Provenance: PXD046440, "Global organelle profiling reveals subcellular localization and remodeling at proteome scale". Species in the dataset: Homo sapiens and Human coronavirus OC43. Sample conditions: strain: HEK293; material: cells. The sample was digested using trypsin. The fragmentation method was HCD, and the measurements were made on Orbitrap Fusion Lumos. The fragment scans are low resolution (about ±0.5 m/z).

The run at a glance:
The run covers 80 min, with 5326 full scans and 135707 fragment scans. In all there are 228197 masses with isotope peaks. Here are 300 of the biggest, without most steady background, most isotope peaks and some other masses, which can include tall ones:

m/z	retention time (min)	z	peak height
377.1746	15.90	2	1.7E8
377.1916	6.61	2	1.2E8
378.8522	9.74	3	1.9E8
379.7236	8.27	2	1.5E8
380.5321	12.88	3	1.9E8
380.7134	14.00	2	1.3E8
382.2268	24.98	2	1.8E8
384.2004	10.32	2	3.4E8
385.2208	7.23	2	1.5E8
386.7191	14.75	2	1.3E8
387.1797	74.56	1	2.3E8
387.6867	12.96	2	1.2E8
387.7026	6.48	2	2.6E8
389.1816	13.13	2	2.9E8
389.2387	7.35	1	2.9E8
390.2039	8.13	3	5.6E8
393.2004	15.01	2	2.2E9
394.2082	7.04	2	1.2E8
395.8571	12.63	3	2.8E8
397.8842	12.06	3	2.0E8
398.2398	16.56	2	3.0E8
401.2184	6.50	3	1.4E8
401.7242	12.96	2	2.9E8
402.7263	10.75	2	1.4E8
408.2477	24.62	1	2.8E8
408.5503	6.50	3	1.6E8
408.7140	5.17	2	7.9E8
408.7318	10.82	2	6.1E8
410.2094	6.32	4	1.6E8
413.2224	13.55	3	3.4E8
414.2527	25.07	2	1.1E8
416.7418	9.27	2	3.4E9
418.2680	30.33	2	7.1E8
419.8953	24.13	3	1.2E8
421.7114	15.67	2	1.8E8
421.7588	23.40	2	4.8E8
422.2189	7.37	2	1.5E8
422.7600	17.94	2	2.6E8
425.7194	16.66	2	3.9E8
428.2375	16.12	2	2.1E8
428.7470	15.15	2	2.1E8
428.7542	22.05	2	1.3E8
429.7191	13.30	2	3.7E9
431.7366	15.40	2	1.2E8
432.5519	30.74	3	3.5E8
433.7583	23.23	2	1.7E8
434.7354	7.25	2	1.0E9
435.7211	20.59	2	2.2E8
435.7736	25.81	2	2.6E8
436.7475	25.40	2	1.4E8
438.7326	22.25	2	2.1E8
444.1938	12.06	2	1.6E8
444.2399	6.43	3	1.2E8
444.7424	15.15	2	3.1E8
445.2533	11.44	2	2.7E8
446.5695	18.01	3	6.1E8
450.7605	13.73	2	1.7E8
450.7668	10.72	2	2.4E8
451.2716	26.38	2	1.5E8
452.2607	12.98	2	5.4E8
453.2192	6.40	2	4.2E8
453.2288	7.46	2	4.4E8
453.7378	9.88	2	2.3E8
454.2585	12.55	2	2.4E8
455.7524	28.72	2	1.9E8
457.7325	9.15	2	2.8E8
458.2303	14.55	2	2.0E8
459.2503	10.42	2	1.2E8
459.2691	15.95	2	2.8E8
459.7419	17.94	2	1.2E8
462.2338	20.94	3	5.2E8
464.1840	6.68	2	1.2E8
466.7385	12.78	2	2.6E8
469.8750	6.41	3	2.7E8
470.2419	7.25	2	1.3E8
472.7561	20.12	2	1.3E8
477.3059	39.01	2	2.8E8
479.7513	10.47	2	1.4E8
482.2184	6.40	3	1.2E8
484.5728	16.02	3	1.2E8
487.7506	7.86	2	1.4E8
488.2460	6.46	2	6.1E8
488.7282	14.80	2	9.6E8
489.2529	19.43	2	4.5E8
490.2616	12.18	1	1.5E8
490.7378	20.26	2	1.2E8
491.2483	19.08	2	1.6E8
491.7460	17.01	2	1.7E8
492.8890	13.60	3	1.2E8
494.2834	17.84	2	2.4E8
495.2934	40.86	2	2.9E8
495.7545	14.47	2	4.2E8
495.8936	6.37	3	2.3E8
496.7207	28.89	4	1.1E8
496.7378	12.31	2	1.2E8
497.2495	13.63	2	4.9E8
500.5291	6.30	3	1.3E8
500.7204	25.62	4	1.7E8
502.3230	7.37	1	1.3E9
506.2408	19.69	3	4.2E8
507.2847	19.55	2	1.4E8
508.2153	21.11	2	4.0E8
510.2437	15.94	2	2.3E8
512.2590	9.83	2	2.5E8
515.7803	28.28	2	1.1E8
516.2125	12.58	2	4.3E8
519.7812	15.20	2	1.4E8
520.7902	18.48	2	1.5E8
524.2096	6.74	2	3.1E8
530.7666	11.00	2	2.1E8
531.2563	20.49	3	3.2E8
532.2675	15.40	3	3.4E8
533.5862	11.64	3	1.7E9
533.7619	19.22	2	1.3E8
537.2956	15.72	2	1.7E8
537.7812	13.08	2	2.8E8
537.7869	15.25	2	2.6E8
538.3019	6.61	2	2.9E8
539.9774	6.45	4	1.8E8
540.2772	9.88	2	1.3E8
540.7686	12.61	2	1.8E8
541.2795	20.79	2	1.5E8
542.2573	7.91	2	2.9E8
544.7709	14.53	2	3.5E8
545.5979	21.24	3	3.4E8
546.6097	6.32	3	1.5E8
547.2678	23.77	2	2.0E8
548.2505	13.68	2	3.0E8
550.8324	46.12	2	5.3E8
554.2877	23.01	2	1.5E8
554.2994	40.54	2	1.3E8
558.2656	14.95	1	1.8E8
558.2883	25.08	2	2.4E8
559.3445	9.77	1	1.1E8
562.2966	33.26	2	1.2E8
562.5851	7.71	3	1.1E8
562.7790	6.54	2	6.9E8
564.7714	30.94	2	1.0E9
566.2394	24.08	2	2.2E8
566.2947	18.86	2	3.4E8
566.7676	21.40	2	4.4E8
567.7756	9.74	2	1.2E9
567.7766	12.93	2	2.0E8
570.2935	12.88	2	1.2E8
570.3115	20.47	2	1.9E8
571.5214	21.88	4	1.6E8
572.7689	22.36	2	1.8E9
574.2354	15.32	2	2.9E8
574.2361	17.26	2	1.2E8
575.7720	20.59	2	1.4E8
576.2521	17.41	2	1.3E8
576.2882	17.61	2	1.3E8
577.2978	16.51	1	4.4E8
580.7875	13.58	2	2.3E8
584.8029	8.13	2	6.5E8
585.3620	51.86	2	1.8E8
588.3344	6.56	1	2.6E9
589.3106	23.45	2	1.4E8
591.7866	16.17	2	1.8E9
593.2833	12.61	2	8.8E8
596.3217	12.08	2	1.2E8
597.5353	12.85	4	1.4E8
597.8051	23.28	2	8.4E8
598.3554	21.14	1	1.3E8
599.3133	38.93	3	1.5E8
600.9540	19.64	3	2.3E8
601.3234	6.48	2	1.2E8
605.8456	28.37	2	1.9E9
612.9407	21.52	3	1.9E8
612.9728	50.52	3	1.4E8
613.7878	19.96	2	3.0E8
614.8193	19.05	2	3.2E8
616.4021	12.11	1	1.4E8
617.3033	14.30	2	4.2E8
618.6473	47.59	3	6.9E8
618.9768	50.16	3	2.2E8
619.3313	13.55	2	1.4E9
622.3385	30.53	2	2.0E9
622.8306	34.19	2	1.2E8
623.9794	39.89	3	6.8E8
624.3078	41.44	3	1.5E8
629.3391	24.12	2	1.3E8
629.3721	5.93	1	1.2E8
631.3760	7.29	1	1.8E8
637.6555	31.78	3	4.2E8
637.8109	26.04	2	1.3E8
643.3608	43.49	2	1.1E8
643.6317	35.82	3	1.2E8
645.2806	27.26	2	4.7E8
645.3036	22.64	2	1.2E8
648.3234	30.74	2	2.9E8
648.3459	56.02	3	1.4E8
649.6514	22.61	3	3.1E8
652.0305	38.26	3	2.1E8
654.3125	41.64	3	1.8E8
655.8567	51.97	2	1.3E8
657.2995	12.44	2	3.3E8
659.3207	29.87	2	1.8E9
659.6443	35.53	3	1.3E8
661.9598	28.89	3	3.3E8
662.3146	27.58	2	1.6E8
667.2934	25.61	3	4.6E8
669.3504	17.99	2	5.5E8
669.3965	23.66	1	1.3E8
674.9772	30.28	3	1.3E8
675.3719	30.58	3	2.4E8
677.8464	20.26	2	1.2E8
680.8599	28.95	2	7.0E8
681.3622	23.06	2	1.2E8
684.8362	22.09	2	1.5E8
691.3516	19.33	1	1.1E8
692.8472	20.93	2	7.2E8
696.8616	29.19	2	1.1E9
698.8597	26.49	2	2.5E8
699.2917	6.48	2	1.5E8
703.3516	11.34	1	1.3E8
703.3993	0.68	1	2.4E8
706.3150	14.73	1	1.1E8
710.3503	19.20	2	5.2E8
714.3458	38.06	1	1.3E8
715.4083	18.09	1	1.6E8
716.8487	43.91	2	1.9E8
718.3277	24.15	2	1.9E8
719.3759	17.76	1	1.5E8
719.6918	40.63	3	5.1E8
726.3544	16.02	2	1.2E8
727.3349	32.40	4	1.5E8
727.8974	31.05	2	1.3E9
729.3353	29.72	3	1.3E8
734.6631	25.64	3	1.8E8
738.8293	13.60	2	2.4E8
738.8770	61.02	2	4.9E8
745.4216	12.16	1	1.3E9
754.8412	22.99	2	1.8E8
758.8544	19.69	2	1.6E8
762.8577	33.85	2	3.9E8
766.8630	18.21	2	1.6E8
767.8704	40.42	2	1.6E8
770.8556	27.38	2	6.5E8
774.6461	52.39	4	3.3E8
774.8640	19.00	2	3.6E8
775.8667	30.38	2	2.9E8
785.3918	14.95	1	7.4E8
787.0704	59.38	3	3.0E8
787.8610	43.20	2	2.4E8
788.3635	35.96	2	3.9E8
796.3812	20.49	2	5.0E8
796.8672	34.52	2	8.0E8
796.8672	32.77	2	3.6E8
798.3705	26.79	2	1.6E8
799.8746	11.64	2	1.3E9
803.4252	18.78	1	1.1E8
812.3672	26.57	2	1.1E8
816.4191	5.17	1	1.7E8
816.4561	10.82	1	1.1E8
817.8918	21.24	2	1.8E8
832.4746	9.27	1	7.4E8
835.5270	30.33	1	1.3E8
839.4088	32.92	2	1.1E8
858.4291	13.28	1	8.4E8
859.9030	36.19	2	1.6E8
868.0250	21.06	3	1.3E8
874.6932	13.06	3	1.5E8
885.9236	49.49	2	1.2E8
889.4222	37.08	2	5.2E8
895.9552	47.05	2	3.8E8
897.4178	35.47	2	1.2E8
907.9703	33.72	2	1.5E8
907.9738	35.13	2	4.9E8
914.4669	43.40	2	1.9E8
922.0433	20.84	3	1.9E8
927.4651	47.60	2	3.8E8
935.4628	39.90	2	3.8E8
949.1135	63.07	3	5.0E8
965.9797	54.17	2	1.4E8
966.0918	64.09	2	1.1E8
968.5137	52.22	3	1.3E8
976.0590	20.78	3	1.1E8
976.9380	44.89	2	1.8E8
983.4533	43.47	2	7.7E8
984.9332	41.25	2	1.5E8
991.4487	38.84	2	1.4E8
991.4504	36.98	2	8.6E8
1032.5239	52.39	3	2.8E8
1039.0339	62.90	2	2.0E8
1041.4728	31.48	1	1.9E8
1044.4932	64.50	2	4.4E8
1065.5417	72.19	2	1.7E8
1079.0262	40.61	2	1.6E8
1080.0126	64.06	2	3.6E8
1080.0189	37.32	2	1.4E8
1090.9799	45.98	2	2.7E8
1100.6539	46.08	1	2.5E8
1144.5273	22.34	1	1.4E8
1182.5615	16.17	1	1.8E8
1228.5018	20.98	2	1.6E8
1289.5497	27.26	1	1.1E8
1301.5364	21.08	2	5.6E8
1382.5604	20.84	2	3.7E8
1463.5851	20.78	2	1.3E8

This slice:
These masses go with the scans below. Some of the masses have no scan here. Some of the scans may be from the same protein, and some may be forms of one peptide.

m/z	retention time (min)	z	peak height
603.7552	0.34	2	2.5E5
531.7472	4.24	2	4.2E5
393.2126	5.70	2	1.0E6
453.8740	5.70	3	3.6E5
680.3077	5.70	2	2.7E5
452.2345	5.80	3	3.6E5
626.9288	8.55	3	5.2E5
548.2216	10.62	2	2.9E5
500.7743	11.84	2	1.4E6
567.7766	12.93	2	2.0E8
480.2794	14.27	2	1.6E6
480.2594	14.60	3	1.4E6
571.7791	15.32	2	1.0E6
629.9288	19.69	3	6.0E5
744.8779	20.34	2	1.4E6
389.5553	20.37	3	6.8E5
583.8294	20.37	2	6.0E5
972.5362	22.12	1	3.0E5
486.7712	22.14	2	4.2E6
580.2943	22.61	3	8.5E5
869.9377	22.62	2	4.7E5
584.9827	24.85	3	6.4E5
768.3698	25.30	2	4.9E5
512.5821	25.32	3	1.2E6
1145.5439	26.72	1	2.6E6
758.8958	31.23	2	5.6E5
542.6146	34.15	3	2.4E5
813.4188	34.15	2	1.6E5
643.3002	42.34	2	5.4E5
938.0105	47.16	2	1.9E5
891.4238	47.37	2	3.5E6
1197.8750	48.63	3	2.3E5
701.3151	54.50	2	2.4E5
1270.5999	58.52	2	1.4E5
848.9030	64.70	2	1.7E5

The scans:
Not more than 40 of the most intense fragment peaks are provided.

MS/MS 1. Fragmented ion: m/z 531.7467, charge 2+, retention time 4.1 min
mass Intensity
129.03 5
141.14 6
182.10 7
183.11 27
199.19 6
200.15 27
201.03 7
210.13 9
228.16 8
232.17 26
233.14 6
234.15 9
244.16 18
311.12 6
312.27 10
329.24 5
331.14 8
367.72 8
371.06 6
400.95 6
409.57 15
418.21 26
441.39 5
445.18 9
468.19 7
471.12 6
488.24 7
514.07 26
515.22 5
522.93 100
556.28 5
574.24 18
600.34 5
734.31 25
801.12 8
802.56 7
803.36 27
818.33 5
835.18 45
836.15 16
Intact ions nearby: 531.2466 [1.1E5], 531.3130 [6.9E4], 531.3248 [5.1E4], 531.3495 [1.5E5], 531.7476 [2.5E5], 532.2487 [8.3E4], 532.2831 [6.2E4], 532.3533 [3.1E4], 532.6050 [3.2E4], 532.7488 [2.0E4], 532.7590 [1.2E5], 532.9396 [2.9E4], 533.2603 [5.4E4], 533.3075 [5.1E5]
Assignment: QVTC(cam)ENSPK
Confidence: near certain, 99%
Protein: Centromere-associated protein E (CENPE, Q02224)
Peak identities:
* 129.03 = y1-H2O+
* 200.15 = a2+
* 210.13 = b2-H2O+
* 228.16 = b2+
* 244.16 = y2+
* 311.12 = b3-H2O+
* 329.24 = b3+
* 331.14 = y3+
* 367.72 = y6++
* 418.21 = y7++
* 445.18 = y4+
* 471.12 = b4-H2O+
* 522.93 = precursor-H2O++
* 556.28 = y5-H2O+
* 574.24 = y5+
* 600.34 = b5-H2O+
* 734.31 = y6+
* 818.33 = y7-NH3+
* 835.18 = y7+
* 836.15 = y7+ iso1

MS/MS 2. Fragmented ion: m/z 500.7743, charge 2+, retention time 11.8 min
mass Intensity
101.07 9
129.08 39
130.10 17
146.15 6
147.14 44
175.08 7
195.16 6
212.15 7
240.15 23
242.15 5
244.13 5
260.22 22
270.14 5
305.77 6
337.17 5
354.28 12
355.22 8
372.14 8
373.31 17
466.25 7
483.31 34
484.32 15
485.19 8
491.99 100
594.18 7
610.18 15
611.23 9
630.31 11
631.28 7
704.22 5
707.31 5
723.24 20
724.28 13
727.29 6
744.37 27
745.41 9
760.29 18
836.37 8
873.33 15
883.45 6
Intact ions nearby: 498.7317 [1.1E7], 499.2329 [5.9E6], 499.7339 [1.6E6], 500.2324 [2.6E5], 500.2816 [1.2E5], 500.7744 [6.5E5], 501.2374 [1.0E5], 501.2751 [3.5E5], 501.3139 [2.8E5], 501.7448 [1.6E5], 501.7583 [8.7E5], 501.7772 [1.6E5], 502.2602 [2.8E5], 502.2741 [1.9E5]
Assignment: QQNEQLIK
Confidence: near certain, 99%
Protein: Centromere-associated protein E (CENPE, Q02224)
Peak identities:
* 101.07 = a1+
* 129.08 = y1-H2O+
* 147.14 = y1+
* 240.15 = b2-NH3+
* 260.22 = y2+
* 354.28 = b3-NH3+
* 373.31 = y3+
* 491.99 = precursor-H2O++
* 610.18 = b5-H2O+
* 630.31 = y5+
* 744.37 = y6+
* 745.41 = y6+ iso1
* 836.37 = b7-H2O+

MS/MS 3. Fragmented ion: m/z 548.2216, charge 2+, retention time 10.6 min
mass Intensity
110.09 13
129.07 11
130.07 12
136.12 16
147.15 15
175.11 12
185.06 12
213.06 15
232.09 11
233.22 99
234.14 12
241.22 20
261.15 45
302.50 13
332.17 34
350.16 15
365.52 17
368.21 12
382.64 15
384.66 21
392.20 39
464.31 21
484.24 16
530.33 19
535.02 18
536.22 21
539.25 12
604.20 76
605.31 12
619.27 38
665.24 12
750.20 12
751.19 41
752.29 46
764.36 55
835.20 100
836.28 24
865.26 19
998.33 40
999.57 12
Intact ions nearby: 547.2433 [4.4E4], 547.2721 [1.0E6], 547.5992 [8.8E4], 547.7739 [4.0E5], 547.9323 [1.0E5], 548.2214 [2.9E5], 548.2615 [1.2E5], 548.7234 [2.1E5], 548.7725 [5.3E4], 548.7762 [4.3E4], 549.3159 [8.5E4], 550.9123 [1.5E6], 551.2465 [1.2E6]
Assignment: PYAC(cam)PDC(cam)GR
Confidence: near certain, 99%
Protein: Zinc finger protein 771 (ZNF771, Q7L3S4)
Peak identities:
* 136.12 = imm. Y
* 175.11 = y1+
* 232.09 = y2+
* 233.22 = a2+
* 261.15 = b2+
* 332.17 = b3+
* 382.64 = y6++
* 392.20 = y3+
* 539.25 = precursor-H2O++
* 604.20 = y5+
* 605.31 = y5+ iso1
* 764.36 = y6+
* 835.20 = y7+
* 836.28 = y7+ iso1
* 998.33 = y8+

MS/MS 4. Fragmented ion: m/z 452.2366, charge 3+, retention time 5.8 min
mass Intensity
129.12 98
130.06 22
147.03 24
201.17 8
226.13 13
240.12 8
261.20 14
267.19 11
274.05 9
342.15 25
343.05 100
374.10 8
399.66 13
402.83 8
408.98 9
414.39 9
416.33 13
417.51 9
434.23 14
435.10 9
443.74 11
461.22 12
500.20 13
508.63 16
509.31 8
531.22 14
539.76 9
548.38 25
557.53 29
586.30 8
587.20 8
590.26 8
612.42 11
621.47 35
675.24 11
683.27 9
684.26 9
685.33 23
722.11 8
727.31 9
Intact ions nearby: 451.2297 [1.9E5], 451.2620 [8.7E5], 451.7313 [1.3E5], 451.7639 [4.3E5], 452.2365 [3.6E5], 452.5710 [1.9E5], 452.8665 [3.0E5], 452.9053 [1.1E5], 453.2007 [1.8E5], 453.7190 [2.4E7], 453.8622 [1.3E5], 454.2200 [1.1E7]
Assignment: IKEEQHESINK
Confidence: near certain, 99%
Protein: Centromere-associated protein E (CENPE, Q02224)
Peak identities:
* 129.12 = y1-H2O+
* 147.03 = y1+
* 261.20 = y2+
* 343.05 = a3+
* 374.10 = y3+
* 461.22 = y4+
* 500.20 = b4+
* 557.53 = y9++
* 590.26 = y5+
* 621.47 = y10++
* 727.31 = y6+

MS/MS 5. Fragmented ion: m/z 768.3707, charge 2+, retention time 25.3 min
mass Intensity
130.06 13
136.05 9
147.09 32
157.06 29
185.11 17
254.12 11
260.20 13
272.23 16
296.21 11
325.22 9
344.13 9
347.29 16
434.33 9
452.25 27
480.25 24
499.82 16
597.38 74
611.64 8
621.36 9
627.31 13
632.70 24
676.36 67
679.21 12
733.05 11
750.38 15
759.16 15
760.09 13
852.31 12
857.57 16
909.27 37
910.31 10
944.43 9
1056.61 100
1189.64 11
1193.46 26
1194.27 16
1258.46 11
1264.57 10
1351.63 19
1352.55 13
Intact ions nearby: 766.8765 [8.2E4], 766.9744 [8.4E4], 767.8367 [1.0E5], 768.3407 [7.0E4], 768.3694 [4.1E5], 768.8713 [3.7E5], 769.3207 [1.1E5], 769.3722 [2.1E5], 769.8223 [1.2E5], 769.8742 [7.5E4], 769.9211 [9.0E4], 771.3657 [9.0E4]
Assignment: AISAHFDDSSASSLK
Confidence: near certain, 99%
Protein: Core histone macro-H2A.2 (MACROH2A2, Q9P0M6)
Peak identities:
* 130.06 = y1-NH3+
* 147.09 = y1+
* 157.06 = a2+
* 185.11 = b2+
* 254.12 = b3-H2O+
* 260.20 = y2+
* 272.23 = b3+
* 325.22 = b4-H2O+
* 347.29 = y3+
* 434.33 = y4+
* 452.25 = a5+
* 480.25 = b5+
* 597.38 = y11++
* 627.31 = b6+
* 632.70 = y12++
* 676.36 = y13++
* 679.21 = y7+
* 733.05 = y14++
* 759.16 = precursor-H2O++
* 857.57 = b8+
* 909.27 = y9+
* 910.31 = y9+ iso1
* 944.43 = b9+
* 1056.61 = y10+
* 1189.64 = b12+
* 1193.46 = y11+
* 1194.27 = y11+ iso1
* 1258.46 = b13-H2O+
* 1264.57 = y12+
* 1351.63 = y13+
* 1352.55 = y13+ iso1

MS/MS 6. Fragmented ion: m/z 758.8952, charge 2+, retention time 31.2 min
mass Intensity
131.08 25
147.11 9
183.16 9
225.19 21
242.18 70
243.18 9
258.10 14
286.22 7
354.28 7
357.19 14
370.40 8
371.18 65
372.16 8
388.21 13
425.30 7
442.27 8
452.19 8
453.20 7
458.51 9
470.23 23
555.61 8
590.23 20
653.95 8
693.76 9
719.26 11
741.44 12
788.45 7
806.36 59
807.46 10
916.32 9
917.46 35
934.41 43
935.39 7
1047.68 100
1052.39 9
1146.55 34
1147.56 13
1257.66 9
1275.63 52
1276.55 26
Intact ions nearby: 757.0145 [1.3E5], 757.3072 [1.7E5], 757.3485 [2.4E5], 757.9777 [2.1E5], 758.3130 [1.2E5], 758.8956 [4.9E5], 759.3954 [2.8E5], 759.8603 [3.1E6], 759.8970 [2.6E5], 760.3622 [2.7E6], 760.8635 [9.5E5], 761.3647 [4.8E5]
Assignment: LQEVLQSESDQLK
Confidence: near certain, 99%
Protein: Centromere-associated protein E (CENPE, Q02224)
Peak identities:
* 147.11 = y1+
* 225.19 = b2-NH3+
* 242.18 = b2+ or y2-H2O+
* 354.28 = b3-NH3+
* 371.18 = b3+
* 372.16 = b3+ iso1
* 388.21 = y3+
* 442.27 = a4+
* 452.19 = b4-H2O+
* 470.23 = b4+
* 590.23 = y5+
* 719.26 = y6+
* 788.45 = y7-H2O+
* 806.36 = y7+
* 807.46 = y7+ iso1
* 916.32 = y8-H2O+
* 934.41 = y8+
* 935.39 = y8+ iso1
* 1047.68 = y9+
* 1146.55 = y10+
* 1147.56 = y10+ iso1
* 1257.66 = b11+
* 1275.63 = y11+
* 1276.55 = y11+ iso1

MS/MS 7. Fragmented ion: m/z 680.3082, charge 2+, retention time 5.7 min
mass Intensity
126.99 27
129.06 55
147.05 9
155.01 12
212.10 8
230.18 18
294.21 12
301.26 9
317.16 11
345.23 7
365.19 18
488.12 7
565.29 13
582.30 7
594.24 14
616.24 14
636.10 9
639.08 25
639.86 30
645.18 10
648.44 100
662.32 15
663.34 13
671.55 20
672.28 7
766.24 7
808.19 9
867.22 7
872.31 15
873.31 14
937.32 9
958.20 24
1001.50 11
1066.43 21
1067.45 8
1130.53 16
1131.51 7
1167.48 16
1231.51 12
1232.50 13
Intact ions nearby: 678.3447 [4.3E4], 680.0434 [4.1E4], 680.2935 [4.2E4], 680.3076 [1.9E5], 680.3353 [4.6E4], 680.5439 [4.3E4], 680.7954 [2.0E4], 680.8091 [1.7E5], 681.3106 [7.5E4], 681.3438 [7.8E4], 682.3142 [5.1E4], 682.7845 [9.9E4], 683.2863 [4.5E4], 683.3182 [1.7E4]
Assignment: KTEEYDTQAM(ox)K
Confidence: near certain, 99%
Protein: Lipid scramblase CLPTM1L (CLPTM1L, Q96KA5)
Peak identities:
* 129.06 = y1-H2O+
* 147.05 = y1+
* 212.10 = b2-H2O+
* 230.18 = b2+
* 294.21 = y2+
* 365.19 = y3+
* 488.12 = b4+
* 594.24 = y5+
* 616.24 = y10++
* 671.55 = precursor-H2O++
* 672.28 = precursor-NH3++
* 766.24 = b6+
* 867.22 = b7+
* 872.31 = y7+
* 1001.50 = y8+
* 1066.43 = b9+
* 1067.45 = b9+ iso1
* 1130.53 = y9+
* 1131.51 = y9+ iso1
* 1231.51 = y10+

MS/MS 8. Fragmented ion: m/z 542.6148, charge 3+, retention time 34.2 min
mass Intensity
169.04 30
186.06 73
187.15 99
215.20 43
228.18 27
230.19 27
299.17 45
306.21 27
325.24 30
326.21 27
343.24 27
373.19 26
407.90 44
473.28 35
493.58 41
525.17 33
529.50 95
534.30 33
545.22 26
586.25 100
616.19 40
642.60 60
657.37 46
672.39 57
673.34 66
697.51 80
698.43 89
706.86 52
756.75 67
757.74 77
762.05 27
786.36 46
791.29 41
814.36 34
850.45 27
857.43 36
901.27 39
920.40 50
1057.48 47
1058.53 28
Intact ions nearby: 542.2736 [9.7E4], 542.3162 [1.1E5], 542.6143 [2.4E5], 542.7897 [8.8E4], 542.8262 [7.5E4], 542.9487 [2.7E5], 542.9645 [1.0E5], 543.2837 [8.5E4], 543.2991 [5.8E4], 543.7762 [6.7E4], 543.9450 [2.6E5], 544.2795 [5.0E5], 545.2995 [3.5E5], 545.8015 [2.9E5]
Assignment: LTQILHENLEEMR
Confidence: near certain, 99%
Protein: Centromere-associated protein E (CENPE, Q02224)
Peak identities:
* 187.15 = a2+
* 215.20 = b2+
* 306.21 = y2+
* 325.24 = b3-H2O+
* 343.24 = b3+
* 529.50 = y8++
* 586.25 = y9++
* 642.60 = y10++
* 756.75 = y12++
* 791.29 = y6+
* 920.40 = y7+
* 1057.48 = y8+
* 1058.53 = y8+ iso1

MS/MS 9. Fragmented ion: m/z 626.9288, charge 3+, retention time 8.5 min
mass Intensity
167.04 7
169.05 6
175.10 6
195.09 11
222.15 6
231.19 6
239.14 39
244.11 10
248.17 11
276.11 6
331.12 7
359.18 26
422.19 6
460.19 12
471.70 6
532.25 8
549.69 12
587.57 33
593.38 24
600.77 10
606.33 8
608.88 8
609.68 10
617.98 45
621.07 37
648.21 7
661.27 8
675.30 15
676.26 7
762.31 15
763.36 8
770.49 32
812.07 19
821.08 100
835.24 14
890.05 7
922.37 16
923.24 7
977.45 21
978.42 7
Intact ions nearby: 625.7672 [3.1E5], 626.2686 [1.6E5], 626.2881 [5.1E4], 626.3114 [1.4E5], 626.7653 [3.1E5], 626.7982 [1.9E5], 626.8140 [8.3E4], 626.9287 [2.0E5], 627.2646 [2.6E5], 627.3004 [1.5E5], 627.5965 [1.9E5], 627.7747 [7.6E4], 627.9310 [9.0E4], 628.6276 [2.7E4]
Assignment: THTGERPYEC(cam)PEC(cam)DK
Confidence: very likely, 90%
Protein: Zinc finger protein 771 (ZNF771, Q7L3S4)
Peak identities:
* 239.14 = b2+
* 244.11 = y2-H2O+
* 276.11 = y4++
* 422.19 = y3+
* 460.19 = y7-H2O++
* 471.70 = b8++
* 593.38 = y14+++
* 621.07 = precursor-H2O+++
* 648.21 = y5+
* 770.49 = y12++
* 812.07 = y13-H2O++
* 821.08 = y13++

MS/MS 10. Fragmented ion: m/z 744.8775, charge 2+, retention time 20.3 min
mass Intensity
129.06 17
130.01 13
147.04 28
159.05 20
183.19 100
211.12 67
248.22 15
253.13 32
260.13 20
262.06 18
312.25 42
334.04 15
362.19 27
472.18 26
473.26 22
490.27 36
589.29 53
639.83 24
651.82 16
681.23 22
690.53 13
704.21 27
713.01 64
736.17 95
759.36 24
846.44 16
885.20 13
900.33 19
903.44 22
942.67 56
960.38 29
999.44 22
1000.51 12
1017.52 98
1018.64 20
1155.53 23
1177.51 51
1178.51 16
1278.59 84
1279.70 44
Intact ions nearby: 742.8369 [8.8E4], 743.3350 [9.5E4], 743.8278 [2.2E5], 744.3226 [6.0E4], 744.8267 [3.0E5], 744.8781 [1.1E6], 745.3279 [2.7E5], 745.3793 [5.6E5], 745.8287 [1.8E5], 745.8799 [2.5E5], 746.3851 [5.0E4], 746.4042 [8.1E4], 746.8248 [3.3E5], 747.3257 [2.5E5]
Assignment: PLTC(cam)GGGSGIVQNTK
Confidence: near certain, 99%
Protein: Centromere-associated protein E (CENPE, Q02224)
Peak identities:
* 129.06 = y1-H2O+
* 147.04 = y1+
* 183.19 = a2+
* 211.12 = b2+
* 248.22 = y2+
* 312.25 = b3+
* 362.19 = y3+
* 472.18 = b4+
* 490.27 = y4+
* 589.29 = y5+
* 639.83 = y13++
* 736.17 = precursor-H2O++
* 759.36 = y7+
* 846.44 = y8+
* 900.33 = b10+
* 903.44 = y9+
* 960.38 = y10+
* 999.44 = b11+
* 1017.52 = y11+
* 1018.64 = y11+ iso1
* 1177.51 = y12+
* 1178.51 = y12+ iso1
* 1278.59 = y13+
* 1279.70 = y13+ iso1

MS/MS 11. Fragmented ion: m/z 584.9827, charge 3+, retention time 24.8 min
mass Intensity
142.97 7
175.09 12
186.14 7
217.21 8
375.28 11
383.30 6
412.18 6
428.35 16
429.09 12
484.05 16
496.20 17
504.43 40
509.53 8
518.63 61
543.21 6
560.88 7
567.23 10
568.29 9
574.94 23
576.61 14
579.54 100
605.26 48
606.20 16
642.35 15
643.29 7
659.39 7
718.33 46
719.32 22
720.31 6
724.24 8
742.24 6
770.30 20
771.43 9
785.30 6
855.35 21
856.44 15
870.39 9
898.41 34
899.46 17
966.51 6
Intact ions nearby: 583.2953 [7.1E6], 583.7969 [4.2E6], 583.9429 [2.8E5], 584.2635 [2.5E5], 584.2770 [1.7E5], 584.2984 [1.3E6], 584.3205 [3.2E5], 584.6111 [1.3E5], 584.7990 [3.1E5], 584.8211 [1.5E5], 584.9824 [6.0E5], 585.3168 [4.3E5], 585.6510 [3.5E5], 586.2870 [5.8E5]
Assignment: RLLSDGQQHLTESLR
Confidence: near certain, 99%
Protein: Centromere-associated protein E (CENPE, Q02224)
Peak identities:
* 175.09 = y1+
* 375.28 = y3+
* 383.30 = b3+
* 428.35 = y7++
* 504.43 = y4+
* 518.63 = b9++
* 567.23 = b5-H2O+
* 574.94 = b10++
* 605.26 = y5+
* 606.20 = y5+ iso1
* 642.35 = b6+ or y11++
* 718.33 = y6+
* 719.32 = y6+ iso1
* 724.24 = b13-H2O++
* 742.24 = y13++
* 770.30 = b7+
* 771.43 = b7+ iso1
* 855.35 = y7+
* 856.44 = y7+ iso1
* 898.41 = b8+
* 899.46 = b8+ iso1
* 966.51 = y8-NH3+

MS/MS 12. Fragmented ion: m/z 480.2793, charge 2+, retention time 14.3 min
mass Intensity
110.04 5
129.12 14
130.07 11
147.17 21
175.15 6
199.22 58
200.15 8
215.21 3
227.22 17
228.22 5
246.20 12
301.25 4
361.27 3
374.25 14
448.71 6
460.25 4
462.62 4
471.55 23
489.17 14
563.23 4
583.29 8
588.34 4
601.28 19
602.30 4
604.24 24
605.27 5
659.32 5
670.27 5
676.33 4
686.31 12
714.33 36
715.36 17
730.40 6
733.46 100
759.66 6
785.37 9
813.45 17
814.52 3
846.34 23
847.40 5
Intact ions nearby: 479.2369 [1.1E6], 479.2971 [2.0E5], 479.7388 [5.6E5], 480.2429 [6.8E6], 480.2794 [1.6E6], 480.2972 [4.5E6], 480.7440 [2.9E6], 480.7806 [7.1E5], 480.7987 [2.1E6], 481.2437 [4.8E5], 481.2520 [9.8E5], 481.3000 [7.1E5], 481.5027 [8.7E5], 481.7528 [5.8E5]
Assignment: QTAAQVTLK
Confidence: very likely, 85%
Protein: Core histone macro-H2A.2 (MACROH2A2, Q9P0M6)
Peak identities:
* 129.12 = y1-H2O+
* 147.17 = y1+
* 301.25 = b3+
* 361.27 = y3+
* 460.25 = y4+
* 471.55 = precursor-H2O++
* 588.34 = y5+
* 659.32 = y6+
* 730.40 = y7+
* 785.37 = a8+
* 813.45 = b8+

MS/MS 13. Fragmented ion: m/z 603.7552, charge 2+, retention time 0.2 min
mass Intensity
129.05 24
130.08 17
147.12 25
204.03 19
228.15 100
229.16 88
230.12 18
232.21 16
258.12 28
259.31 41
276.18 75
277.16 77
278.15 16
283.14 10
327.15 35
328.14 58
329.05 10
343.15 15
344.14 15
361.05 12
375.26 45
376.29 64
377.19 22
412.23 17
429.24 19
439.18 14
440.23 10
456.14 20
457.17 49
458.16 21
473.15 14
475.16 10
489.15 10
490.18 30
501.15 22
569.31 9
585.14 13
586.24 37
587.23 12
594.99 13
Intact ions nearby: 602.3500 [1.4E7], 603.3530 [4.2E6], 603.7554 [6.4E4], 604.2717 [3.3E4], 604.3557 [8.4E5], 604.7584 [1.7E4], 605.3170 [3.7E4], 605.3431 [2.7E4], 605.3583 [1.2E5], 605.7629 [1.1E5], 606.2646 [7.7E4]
Assignment: C(cam)AEENNQVDK
Confidence: near certain, 98%
Protein: Excitatory amino acid transporter 3 (SLC1A1, P43005)
Peak identities:
* 129.05 = y1-H2O+
* 147.12 = y1+
* 204.03 = a2+
* 232.21 = b2+
* 343.15 = b3-H2O+ or y3-H2O+
* 361.05 = b3+ or y3+
* 489.15 = y4+
* 490.18 = b4+
* 594.99 = precursor-H2O++

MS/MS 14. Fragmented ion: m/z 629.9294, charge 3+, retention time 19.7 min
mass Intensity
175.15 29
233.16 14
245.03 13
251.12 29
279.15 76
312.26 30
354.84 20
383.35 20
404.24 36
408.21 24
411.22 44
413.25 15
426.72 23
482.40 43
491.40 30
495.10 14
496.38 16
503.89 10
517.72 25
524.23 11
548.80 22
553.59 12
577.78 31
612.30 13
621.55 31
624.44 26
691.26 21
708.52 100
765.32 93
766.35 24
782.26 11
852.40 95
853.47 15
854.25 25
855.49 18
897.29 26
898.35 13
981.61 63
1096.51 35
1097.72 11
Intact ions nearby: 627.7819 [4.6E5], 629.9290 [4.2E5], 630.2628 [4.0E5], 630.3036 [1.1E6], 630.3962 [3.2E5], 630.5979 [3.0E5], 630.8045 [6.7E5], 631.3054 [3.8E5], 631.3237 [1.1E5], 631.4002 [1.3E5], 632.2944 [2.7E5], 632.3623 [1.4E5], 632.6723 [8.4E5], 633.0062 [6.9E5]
Assignment: RYSEMDDHYEC(cam)LNR
Confidence: very likely, 90%
Protein: Centromere-associated protein E (CENPE, Q02224)
Peak identities:
* 175.15 = y1+
* 496.38 = y7++ or b11+++
* 517.72 = b8++
* 553.59 = y8++
* 691.26 = y5+
* 765.32 = b6-NH3+
* 766.35 = b6-NH3+ iso1
* 782.26 = b6+
* 854.25 = y6+
* 897.29 = b7+
* 898.35 = b7+ iso1

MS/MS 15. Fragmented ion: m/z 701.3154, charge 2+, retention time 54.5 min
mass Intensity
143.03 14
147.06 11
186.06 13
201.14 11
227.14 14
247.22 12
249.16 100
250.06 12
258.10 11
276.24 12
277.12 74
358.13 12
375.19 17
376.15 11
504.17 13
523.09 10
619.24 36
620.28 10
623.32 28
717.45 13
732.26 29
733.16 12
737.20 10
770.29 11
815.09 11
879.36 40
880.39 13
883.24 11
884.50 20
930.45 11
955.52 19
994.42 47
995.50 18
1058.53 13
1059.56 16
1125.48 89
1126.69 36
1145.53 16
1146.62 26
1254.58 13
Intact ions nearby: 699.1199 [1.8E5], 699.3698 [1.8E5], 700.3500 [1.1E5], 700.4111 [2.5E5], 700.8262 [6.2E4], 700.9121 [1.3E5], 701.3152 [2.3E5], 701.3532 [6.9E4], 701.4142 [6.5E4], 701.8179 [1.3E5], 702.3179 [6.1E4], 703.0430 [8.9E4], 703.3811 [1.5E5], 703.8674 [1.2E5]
Assignment: FEMDFIDEVEK
Confidence: near certain, 99%
Protein: Centromere-associated protein E (CENPE, Q02224)
Peak identities:
* 147.06 = y1+
* 249.16 = a2+
* 258.10 = y2-H2O+
* 276.24 = y2+
* 277.12 = b2+
* 358.13 = y3-NH3+
* 375.19 = y3+
* 504.17 = y4+
* 523.09 = b4+
* 619.24 = y5+
* 620.28 = y5+ iso1
* 732.26 = y6+
* 733.16 = y6+ iso1
* 879.36 = y7+
* 880.39 = y7+ iso1
* 994.42 = y8+
* 995.50 = y8+ iso1
* 1125.48 = y9+
* 1254.58 = y10+

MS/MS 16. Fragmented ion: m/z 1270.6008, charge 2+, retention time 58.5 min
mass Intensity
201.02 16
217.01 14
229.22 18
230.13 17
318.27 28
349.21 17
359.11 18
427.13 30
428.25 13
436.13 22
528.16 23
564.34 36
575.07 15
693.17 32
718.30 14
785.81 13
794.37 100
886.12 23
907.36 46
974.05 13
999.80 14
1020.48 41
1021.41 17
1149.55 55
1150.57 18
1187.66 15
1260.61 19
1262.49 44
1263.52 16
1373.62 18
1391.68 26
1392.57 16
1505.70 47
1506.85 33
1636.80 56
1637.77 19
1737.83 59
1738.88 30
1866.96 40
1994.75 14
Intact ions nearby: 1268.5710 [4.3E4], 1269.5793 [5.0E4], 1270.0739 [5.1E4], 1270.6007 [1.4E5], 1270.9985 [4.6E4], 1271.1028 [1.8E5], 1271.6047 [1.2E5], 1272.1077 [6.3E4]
Assignment: EVSETQETMNELELLTEQSTTK
Confidence: near certain, 99%
Protein: Centromere-associated protein E (CENPE, Q02224)
Peak identities:
* 201.02 = a2+
* 229.22 = b2+
* 349.21 = y3+
* 427.13 = b4-H2O+
* 436.13 = y4+
* 528.16 = b5-H2O+
* 564.34 = y5+
* 693.17 = y6+
* 794.37 = y7+
* 886.12 = b8-H2O+
* 907.36 = y8+
* 1020.48 = y9+
* 1021.41 = y9+ iso1
* 1149.55 = y10+ or b10+
* 1260.61 = b11-H2O+
* 1262.49 = y11+
* 1263.52 = y11+ iso1
* 1373.62 = b12-H2O+ or y12-H2O+
* 1391.68 = y12+ or b12+
* 1505.70 = y13+
* 1506.85 = y13+ iso1
* 1636.80 = y14+
* 1637.77 = y14+ iso1
* 1737.83 = y15+
* 1738.88 = y15+ iso1
* 1866.96 = y16+
* 1994.75 = y17+

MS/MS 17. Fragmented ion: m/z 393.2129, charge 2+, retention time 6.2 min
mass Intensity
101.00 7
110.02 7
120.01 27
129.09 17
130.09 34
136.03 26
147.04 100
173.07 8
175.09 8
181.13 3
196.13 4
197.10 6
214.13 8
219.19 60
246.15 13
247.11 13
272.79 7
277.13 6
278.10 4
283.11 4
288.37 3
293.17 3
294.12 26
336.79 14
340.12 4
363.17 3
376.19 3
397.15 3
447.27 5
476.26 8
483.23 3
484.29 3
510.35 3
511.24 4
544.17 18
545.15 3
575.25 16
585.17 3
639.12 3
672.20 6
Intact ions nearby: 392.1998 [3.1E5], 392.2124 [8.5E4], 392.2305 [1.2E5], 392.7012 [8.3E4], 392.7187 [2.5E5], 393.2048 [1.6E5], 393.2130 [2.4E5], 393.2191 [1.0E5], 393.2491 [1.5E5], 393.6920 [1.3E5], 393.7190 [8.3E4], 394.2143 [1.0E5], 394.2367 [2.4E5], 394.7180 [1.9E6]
Assignment: none found

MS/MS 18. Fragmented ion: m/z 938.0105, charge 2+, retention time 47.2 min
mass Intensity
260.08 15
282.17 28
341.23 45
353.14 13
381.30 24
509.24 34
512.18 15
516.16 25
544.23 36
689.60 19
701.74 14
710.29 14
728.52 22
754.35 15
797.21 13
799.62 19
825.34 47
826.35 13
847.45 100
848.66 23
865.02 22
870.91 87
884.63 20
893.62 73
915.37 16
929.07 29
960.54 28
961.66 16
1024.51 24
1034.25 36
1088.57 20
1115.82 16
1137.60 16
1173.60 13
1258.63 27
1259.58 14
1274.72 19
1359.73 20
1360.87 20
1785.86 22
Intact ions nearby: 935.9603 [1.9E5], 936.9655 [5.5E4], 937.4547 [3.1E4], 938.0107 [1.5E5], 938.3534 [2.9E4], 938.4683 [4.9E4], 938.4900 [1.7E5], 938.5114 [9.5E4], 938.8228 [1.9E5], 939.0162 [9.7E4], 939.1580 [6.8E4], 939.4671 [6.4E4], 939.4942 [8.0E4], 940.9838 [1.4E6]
Assignment: VC(cam)QQTGLQIPQLPAPPK
Confidence: near certain, 99%
Protein: MICOS complex subunit MIC13 (MICOS13, Q5XKP0)
Peak identities:
* 260.08 = b2+
* 341.23 = y3+
* 509.24 = y5+
* 516.16 = b4+
* 799.62 = y15-H2O++
* 847.45 = y8+
* 915.37 = b8+
* 929.07 = precursor-H2O++
* 960.54 = y9+
* 961.66 = y9+ iso1
* 1088.57 = y10+
* 1258.63 = y12+
* 1259.58 = y12+ iso1
* 1359.73 = y13+
* 1360.87 = y13+ iso1

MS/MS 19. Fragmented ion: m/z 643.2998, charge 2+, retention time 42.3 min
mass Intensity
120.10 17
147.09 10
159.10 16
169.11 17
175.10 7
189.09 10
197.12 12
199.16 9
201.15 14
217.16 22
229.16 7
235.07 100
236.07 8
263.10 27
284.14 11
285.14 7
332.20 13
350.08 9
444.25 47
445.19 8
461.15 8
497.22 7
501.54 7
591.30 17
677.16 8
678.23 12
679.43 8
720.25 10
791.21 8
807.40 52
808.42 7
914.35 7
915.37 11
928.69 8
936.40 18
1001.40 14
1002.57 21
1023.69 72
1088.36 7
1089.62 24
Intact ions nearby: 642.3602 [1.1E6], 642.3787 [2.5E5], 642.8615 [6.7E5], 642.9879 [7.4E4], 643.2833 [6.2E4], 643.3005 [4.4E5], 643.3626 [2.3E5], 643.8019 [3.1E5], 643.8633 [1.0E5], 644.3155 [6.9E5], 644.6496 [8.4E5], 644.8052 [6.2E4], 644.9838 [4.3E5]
Assignment: DFSESEFPSIK
Confidence: near certain, 99%
Protein: Centromere-associated protein E (CENPE, Q02224)
Peak identities:
* 120.10 = imm. F
* 147.09 = y1+
* 235.07 = a2+
* 263.10 = b2+
* 332.20 = b3-H2O+
* 350.08 = b3+
* 444.25 = y4+
* 445.19 = y4+ iso1
* 461.15 = b4-H2O+
* 591.30 = y5+
* 677.16 = b6-H2O+
* 720.25 = y6+
* 807.40 = y7+
* 808.42 = y7+ iso1
* 936.40 = y8+
* 1023.69 = y9+

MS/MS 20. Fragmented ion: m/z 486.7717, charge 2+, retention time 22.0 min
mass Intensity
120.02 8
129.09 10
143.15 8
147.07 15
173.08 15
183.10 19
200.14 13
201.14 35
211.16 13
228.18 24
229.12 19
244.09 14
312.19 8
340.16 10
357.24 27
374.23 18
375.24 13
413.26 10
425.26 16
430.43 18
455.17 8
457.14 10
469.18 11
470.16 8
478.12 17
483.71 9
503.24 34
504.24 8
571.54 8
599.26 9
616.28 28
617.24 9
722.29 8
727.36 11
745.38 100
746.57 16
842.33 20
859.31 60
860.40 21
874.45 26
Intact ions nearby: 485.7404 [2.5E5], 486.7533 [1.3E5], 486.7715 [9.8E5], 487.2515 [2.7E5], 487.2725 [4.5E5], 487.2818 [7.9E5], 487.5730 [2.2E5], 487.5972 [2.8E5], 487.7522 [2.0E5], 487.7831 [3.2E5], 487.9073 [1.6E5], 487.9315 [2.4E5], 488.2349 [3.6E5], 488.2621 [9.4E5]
Assignment: INEIENLK
Confidence: near certain, 99%
Protein: Centromere-associated protein E (CENPE, Q02224)
Peak identities:
* 129.09 = y1-H2O+
* 147.07 = y1+
* 200.14 = a2+
* 211.16 = b2-NH3+
* 228.18 = b2+
* 340.16 = b3-NH3+
* 357.24 = b3+
* 374.23 = y3+
* 430.43 = y7++
* 503.24 = y4+
* 504.24 = y4+ iso1
* 599.26 = b5+
* 616.28 = y5+
* 617.24 = y5+ iso1
* 727.36 = y6-H2O+
* 745.38 = y6+
* 746.57 = y6+ iso1
* 859.31 = y7+
* 860.40 = y7+ iso1

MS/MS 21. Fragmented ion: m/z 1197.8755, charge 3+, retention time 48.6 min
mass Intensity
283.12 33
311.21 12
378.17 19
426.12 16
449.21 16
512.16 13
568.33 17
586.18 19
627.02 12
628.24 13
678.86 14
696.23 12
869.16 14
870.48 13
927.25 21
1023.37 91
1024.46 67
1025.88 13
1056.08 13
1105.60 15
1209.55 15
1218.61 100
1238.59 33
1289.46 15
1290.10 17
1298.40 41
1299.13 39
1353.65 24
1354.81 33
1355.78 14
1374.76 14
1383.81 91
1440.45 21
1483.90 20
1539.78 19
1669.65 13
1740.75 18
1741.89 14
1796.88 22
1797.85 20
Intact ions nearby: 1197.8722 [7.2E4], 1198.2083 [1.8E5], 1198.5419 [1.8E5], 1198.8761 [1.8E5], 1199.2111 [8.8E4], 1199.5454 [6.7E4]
Assignment: YFDNSSLGLC(cam)PEVQNAGAESVDSQPGPWHASSGK
Confidence: very likely, 90%
Protein: Centromere-associated protein E (CENPE, Q02224)
Peak identities:
* 283.12 = a2+
* 311.21 = b2+
* 378.17 = y4+
* 426.12 = b3+
* 449.21 = y5+
* 512.16 = a4+ or y10++
* 568.33 = y6-H2O+
* 586.18 = y6+
* 627.02 = b5+
* 696.23 = b6-H2O+
* 869.16 = y8+
* 870.48 = y17++
* 927.25 = b17++
* 1023.37 = y10+
* 1024.46 = y10+ iso1
* 1209.55 = y24-NH3++ or y24-H2O++
* 1238.59 = y12+
* 1289.46 = y25-H2O++ or y25-NH3++
* 1298.40 = y25++
* 1353.65 = y13+
* 1354.81 = y26++
* 1539.78 = y15+
* 1796.88 = y18+
* 1797.85 = y18+ iso1

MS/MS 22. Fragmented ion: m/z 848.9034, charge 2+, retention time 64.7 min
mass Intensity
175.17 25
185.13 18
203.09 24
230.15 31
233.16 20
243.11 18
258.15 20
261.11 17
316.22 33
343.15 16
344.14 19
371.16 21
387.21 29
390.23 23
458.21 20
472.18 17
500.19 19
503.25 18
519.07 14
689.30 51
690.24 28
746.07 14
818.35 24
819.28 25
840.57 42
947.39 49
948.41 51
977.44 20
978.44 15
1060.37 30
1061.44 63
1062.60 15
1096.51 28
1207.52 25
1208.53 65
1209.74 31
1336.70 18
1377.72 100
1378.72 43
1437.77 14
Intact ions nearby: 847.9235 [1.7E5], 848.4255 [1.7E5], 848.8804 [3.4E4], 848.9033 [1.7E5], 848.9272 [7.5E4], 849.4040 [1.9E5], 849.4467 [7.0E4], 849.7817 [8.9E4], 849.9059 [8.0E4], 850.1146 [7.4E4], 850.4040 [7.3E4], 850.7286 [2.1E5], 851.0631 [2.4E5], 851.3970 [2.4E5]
Assignment: EMTQFLEEWLNTR
Confidence: near certain, 99%
Protein: Centromere-associated protein E (CENPE, Q02224)
Peak identities:
* 175.17 = y1+
* 233.16 = a2+
* 243.11 = b2-H2O+
* 258.15 = y2-H2O+
* 261.11 = b2+
* 344.14 = b3-H2O+
* 390.23 = y3+
* 472.18 = b4-H2O+
* 503.25 = y4+
* 689.30 = y5+
* 690.24 = y5+ iso1
* 818.35 = y6+
* 947.39 = y7+
* 1060.37 = y8+
* 1207.52 = y9+

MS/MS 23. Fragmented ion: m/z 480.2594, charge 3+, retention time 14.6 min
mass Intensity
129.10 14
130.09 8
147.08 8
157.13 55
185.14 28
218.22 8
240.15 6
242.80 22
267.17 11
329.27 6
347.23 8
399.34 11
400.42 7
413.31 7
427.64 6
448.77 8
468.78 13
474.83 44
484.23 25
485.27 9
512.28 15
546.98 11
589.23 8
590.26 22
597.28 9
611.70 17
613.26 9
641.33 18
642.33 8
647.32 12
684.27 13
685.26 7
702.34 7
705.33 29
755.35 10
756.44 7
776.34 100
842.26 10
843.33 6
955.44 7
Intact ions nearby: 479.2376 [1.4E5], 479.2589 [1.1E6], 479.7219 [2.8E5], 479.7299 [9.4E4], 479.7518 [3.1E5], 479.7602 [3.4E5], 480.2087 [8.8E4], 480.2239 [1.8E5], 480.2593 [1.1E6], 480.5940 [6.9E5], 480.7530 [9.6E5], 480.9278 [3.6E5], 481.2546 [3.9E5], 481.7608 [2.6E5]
Assignment: IRELENSLHEAK
Confidence: near certain, 99%
Protein: Centromere-associated protein E (CENPE, Q02224)
Peak identities:
* 129.10 = y1-H2O+
* 147.08 = y1+
* 218.22 = y2+
* 242.80 = y4++
* 267.17 = y7+++
* 329.27 = y3-H2O+
* 347.23 = y3+
* 484.23 = y4+
* 485.27 = y4+ iso1
* 512.28 = b4+
* 546.98 = b9++
* 597.28 = y5+
* 611.70 = b10++
* 641.33 = b5+
* 642.33 = b5+ iso1
* 647.32 = b11++
* 684.27 = y6+
* 685.26 = y6+ iso1
* 755.35 = b6+
* 842.26 = b7+
* 843.33 = b7+ iso1
* 955.44 = b8+

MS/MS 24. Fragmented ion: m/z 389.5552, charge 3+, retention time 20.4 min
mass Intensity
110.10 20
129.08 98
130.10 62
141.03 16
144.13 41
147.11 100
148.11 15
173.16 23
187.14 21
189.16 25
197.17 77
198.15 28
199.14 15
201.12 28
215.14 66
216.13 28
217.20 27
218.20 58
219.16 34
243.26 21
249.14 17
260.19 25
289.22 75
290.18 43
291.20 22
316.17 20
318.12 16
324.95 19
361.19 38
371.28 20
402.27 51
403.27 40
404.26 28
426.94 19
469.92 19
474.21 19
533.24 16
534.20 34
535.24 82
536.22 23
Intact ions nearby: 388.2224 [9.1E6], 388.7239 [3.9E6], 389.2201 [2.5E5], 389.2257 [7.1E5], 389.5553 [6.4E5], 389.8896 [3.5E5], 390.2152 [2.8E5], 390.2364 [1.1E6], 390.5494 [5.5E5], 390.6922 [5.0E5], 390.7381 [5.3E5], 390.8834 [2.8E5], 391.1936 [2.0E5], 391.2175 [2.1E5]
Assignment: ANEHQLITLK
Confidence: near certain, 99%
Protein: Centromere-associated protein E (CENPE, Q02224)
Peak identities:
* 110.10 = imm. H
* 129.08 = y1-H2O+
* 147.11 = y1+
* 260.19 = y2+
* 361.19 = y3+
* 426.94 = y7++
* 474.21 = y4+

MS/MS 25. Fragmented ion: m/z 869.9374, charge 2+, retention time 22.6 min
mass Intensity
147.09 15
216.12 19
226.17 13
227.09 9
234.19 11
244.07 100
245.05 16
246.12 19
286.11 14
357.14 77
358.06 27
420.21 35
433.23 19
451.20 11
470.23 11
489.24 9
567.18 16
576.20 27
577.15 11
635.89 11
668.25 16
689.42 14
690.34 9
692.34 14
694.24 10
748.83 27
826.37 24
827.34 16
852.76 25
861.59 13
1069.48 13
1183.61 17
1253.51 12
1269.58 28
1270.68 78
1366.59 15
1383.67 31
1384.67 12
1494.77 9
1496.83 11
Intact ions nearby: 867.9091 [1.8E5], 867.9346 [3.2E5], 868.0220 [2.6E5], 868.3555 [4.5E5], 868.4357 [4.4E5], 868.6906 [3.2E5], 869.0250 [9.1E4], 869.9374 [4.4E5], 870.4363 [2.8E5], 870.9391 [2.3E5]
Assignment: NELLSNNQHLSNEVK
Confidence: near certain, 99%
Protein: Centromere-associated protein E (CENPE, Q02224)
Peak identities:
* 147.09 = y1+
* 216.12 = a2+
* 226.17 = b2-H2O+
* 244.07 = b2+
* 246.12 = y2+
* 357.14 = b3+
* 358.06 = b3+ iso1
* 470.23 = b4+
* 489.24 = y4+
* 576.20 = y5+
* 577.15 = y5+ iso1
* 689.42 = y6+
* 692.34 = y12++
* 748.83 = y13++
* 826.37 = y7+
* 827.34 = y7+ iso1
* 1269.58 = y11+

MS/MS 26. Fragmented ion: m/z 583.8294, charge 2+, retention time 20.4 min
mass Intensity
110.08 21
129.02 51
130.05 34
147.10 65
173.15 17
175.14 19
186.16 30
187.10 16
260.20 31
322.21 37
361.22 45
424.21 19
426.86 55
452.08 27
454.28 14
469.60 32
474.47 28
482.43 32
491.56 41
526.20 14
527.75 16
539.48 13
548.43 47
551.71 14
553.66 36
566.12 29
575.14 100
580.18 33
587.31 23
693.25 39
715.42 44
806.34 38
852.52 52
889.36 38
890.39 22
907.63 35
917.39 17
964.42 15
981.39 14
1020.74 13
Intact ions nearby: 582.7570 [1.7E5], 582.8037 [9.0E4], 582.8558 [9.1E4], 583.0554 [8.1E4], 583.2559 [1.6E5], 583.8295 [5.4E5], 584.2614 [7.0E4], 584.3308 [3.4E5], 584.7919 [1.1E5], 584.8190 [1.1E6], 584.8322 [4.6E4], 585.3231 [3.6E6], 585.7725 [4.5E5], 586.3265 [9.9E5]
Same neutral mass as scan 24, in a different charge state and at about the same time. The peaks in common include that scan's y1+, y2+, y3+, y4+ and y7++.
Assignment: ANEHQLITLK
Confidence: near certain, 99%
Protein: Centromere-associated protein E (CENPE, Q02224)
Peak identities:
* 110.08 = imm. H
* 129.02 = y1-H2O+
* 147.10 = y1+
* 186.16 = b2+
* 260.20 = y2+
* 361.22 = y3+
* 424.21 = a4+
* 426.86 = y7++
* 452.08 = b4+
* 454.28 = b8++
* 474.47 = y4+
* 491.56 = y8++
* 539.48 = y9-H2O++
* 548.43 = y9++
* 575.14 = precursor-H2O++
* 580.18 = b5+
* 587.31 = y5+
* 693.25 = b6+
* 715.42 = y6+
* 806.34 = b7+
* 852.52 = y7+
* 889.36 = b8-H2O+
* 907.63 = b8+
* 964.42 = y8-NH3+
* 981.39 = y8+
* 1020.74 = b9+

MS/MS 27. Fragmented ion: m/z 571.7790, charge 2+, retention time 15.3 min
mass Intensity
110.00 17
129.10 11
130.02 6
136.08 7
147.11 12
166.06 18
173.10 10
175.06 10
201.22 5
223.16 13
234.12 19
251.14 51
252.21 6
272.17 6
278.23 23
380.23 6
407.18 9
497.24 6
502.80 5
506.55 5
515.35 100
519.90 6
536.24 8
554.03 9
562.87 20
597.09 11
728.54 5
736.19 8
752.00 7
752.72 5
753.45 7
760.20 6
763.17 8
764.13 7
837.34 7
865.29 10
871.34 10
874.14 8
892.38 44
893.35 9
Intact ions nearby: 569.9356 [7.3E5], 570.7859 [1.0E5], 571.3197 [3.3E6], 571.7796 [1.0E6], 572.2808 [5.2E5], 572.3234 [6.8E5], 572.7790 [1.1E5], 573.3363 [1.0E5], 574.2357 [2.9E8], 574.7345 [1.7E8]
Assignment: LHENLEEMK
Confidence: near certain, 98%
Protein: Centromere-associated protein E (CENPE, Q02224)
Peak identities:
* 110.00 = imm. H
* 129.10 = y1-H2O+
* 147.11 = y1+
* 223.16 = a2+
* 234.12 = b2-NH3+
* 251.14 = b2+
* 278.23 = y2+
* 380.23 = b3+
* 407.18 = y3+
* 515.35 = y8++
* 536.24 = y4+
* 562.87 = precursor-H2O++
* 837.34 = a7+
* 865.29 = b7+
* 892.38 = y7+
* 893.35 = y7+ iso1

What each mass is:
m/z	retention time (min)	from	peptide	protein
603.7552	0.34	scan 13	C(cam)AEENNQVDK	SLC1A1
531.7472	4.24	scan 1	QVTC(cam)ENSPK	CENPE
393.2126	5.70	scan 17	not assigned	-
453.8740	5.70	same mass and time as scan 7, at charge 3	KTEEYDTQAM(ox)K	CLPTM1L
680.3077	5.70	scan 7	KTEEYDTQAM(ox)K	CLPTM1L
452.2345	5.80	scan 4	IKEEQHESINK	CENPE
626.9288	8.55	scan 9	THTGERPYEC(cam)PEC(cam)DK	ZNF771
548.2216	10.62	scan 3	PYAC(cam)PDC(cam)GR	ZNF771
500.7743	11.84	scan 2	QQNEQLIK	CENPE
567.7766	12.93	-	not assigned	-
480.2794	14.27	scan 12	QTAAQVTLK	MACROH2A2
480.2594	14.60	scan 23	IRELENSLHEAK	CENPE
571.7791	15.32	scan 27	LHENLEEMK	CENPE
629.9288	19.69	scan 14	RYSEMDDHYEC(cam)LNR	CENPE
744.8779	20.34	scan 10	PLTC(cam)GGGSGIVQNTK	CENPE
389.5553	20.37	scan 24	ANEHQLITLK	CENPE
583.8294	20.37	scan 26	ANEHQLITLK	CENPE
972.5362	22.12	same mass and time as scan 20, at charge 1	INEIENLK	CENPE
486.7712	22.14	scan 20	INEIENLK	CENPE
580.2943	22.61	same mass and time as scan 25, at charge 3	NELLSNNQHLSNEVK	CENPE
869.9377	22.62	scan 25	NELLSNNQHLSNEVK	CENPE
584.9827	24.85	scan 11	RLLSDGQQHLTESLR	CENPE
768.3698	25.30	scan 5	AISAHFDDSSASSLK	MACROH2A2
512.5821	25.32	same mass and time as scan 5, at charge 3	AISAHFDDSSASSLK	MACROH2A2
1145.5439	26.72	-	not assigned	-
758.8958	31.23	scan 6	LQEVLQSESDQLK	CENPE
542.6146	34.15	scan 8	LTQILHENLEEMR	CENPE
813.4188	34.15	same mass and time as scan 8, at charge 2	LTQILHENLEEMR	CENPE
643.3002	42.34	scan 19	DFSESEFPSIK	CENPE
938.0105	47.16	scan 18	VC(cam)QQTGLQIPQLPAPPK	MICOS13
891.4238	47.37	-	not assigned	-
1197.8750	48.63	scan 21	YFDNSSLGLC(cam)PEVQNAGAESVDSQPGPWHASSGK	CENPE
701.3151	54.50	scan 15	FEMDFIDEVEK	CENPE
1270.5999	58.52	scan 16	EVSETQETMNELELLTEQSTTK	CENPE
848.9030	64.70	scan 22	EMTQFLEEWLNTR	CENPE

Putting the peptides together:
- Scans 1, 2, 4, 6, 8, 10, 11, 14, 15, 16, 19, 20, 21, 22, 23, 24, 25, 26 and 27: 18 peptides of Centromere-associated protein E (CENPE, Q02224). These scans cover residues 1157-1164, 1297-1318, 1450-1462, 1670-1682, 1827-1836, 1877-1885, 2080-2094, 2106-2119, 2183-2204, 2245-2255, 2267-2279, 2383-2394, 2527-2541, 2561-2568, 2571-2585, 2599-2607 and 2660-2693 of its 2701 residues.
- Scans 3 and 9: 2 peptides of Zinc finger protein 771 (ZNF771, Q7L3S4). These scans cover residues 112-126 and 174-182 of its 317 residues.
- Scans 5 and 12: 2 peptides of Core histone macro-H2A.2 (MACROH2A2, Q9P0M6). These scans cover residues 324-347 of its 372 residues.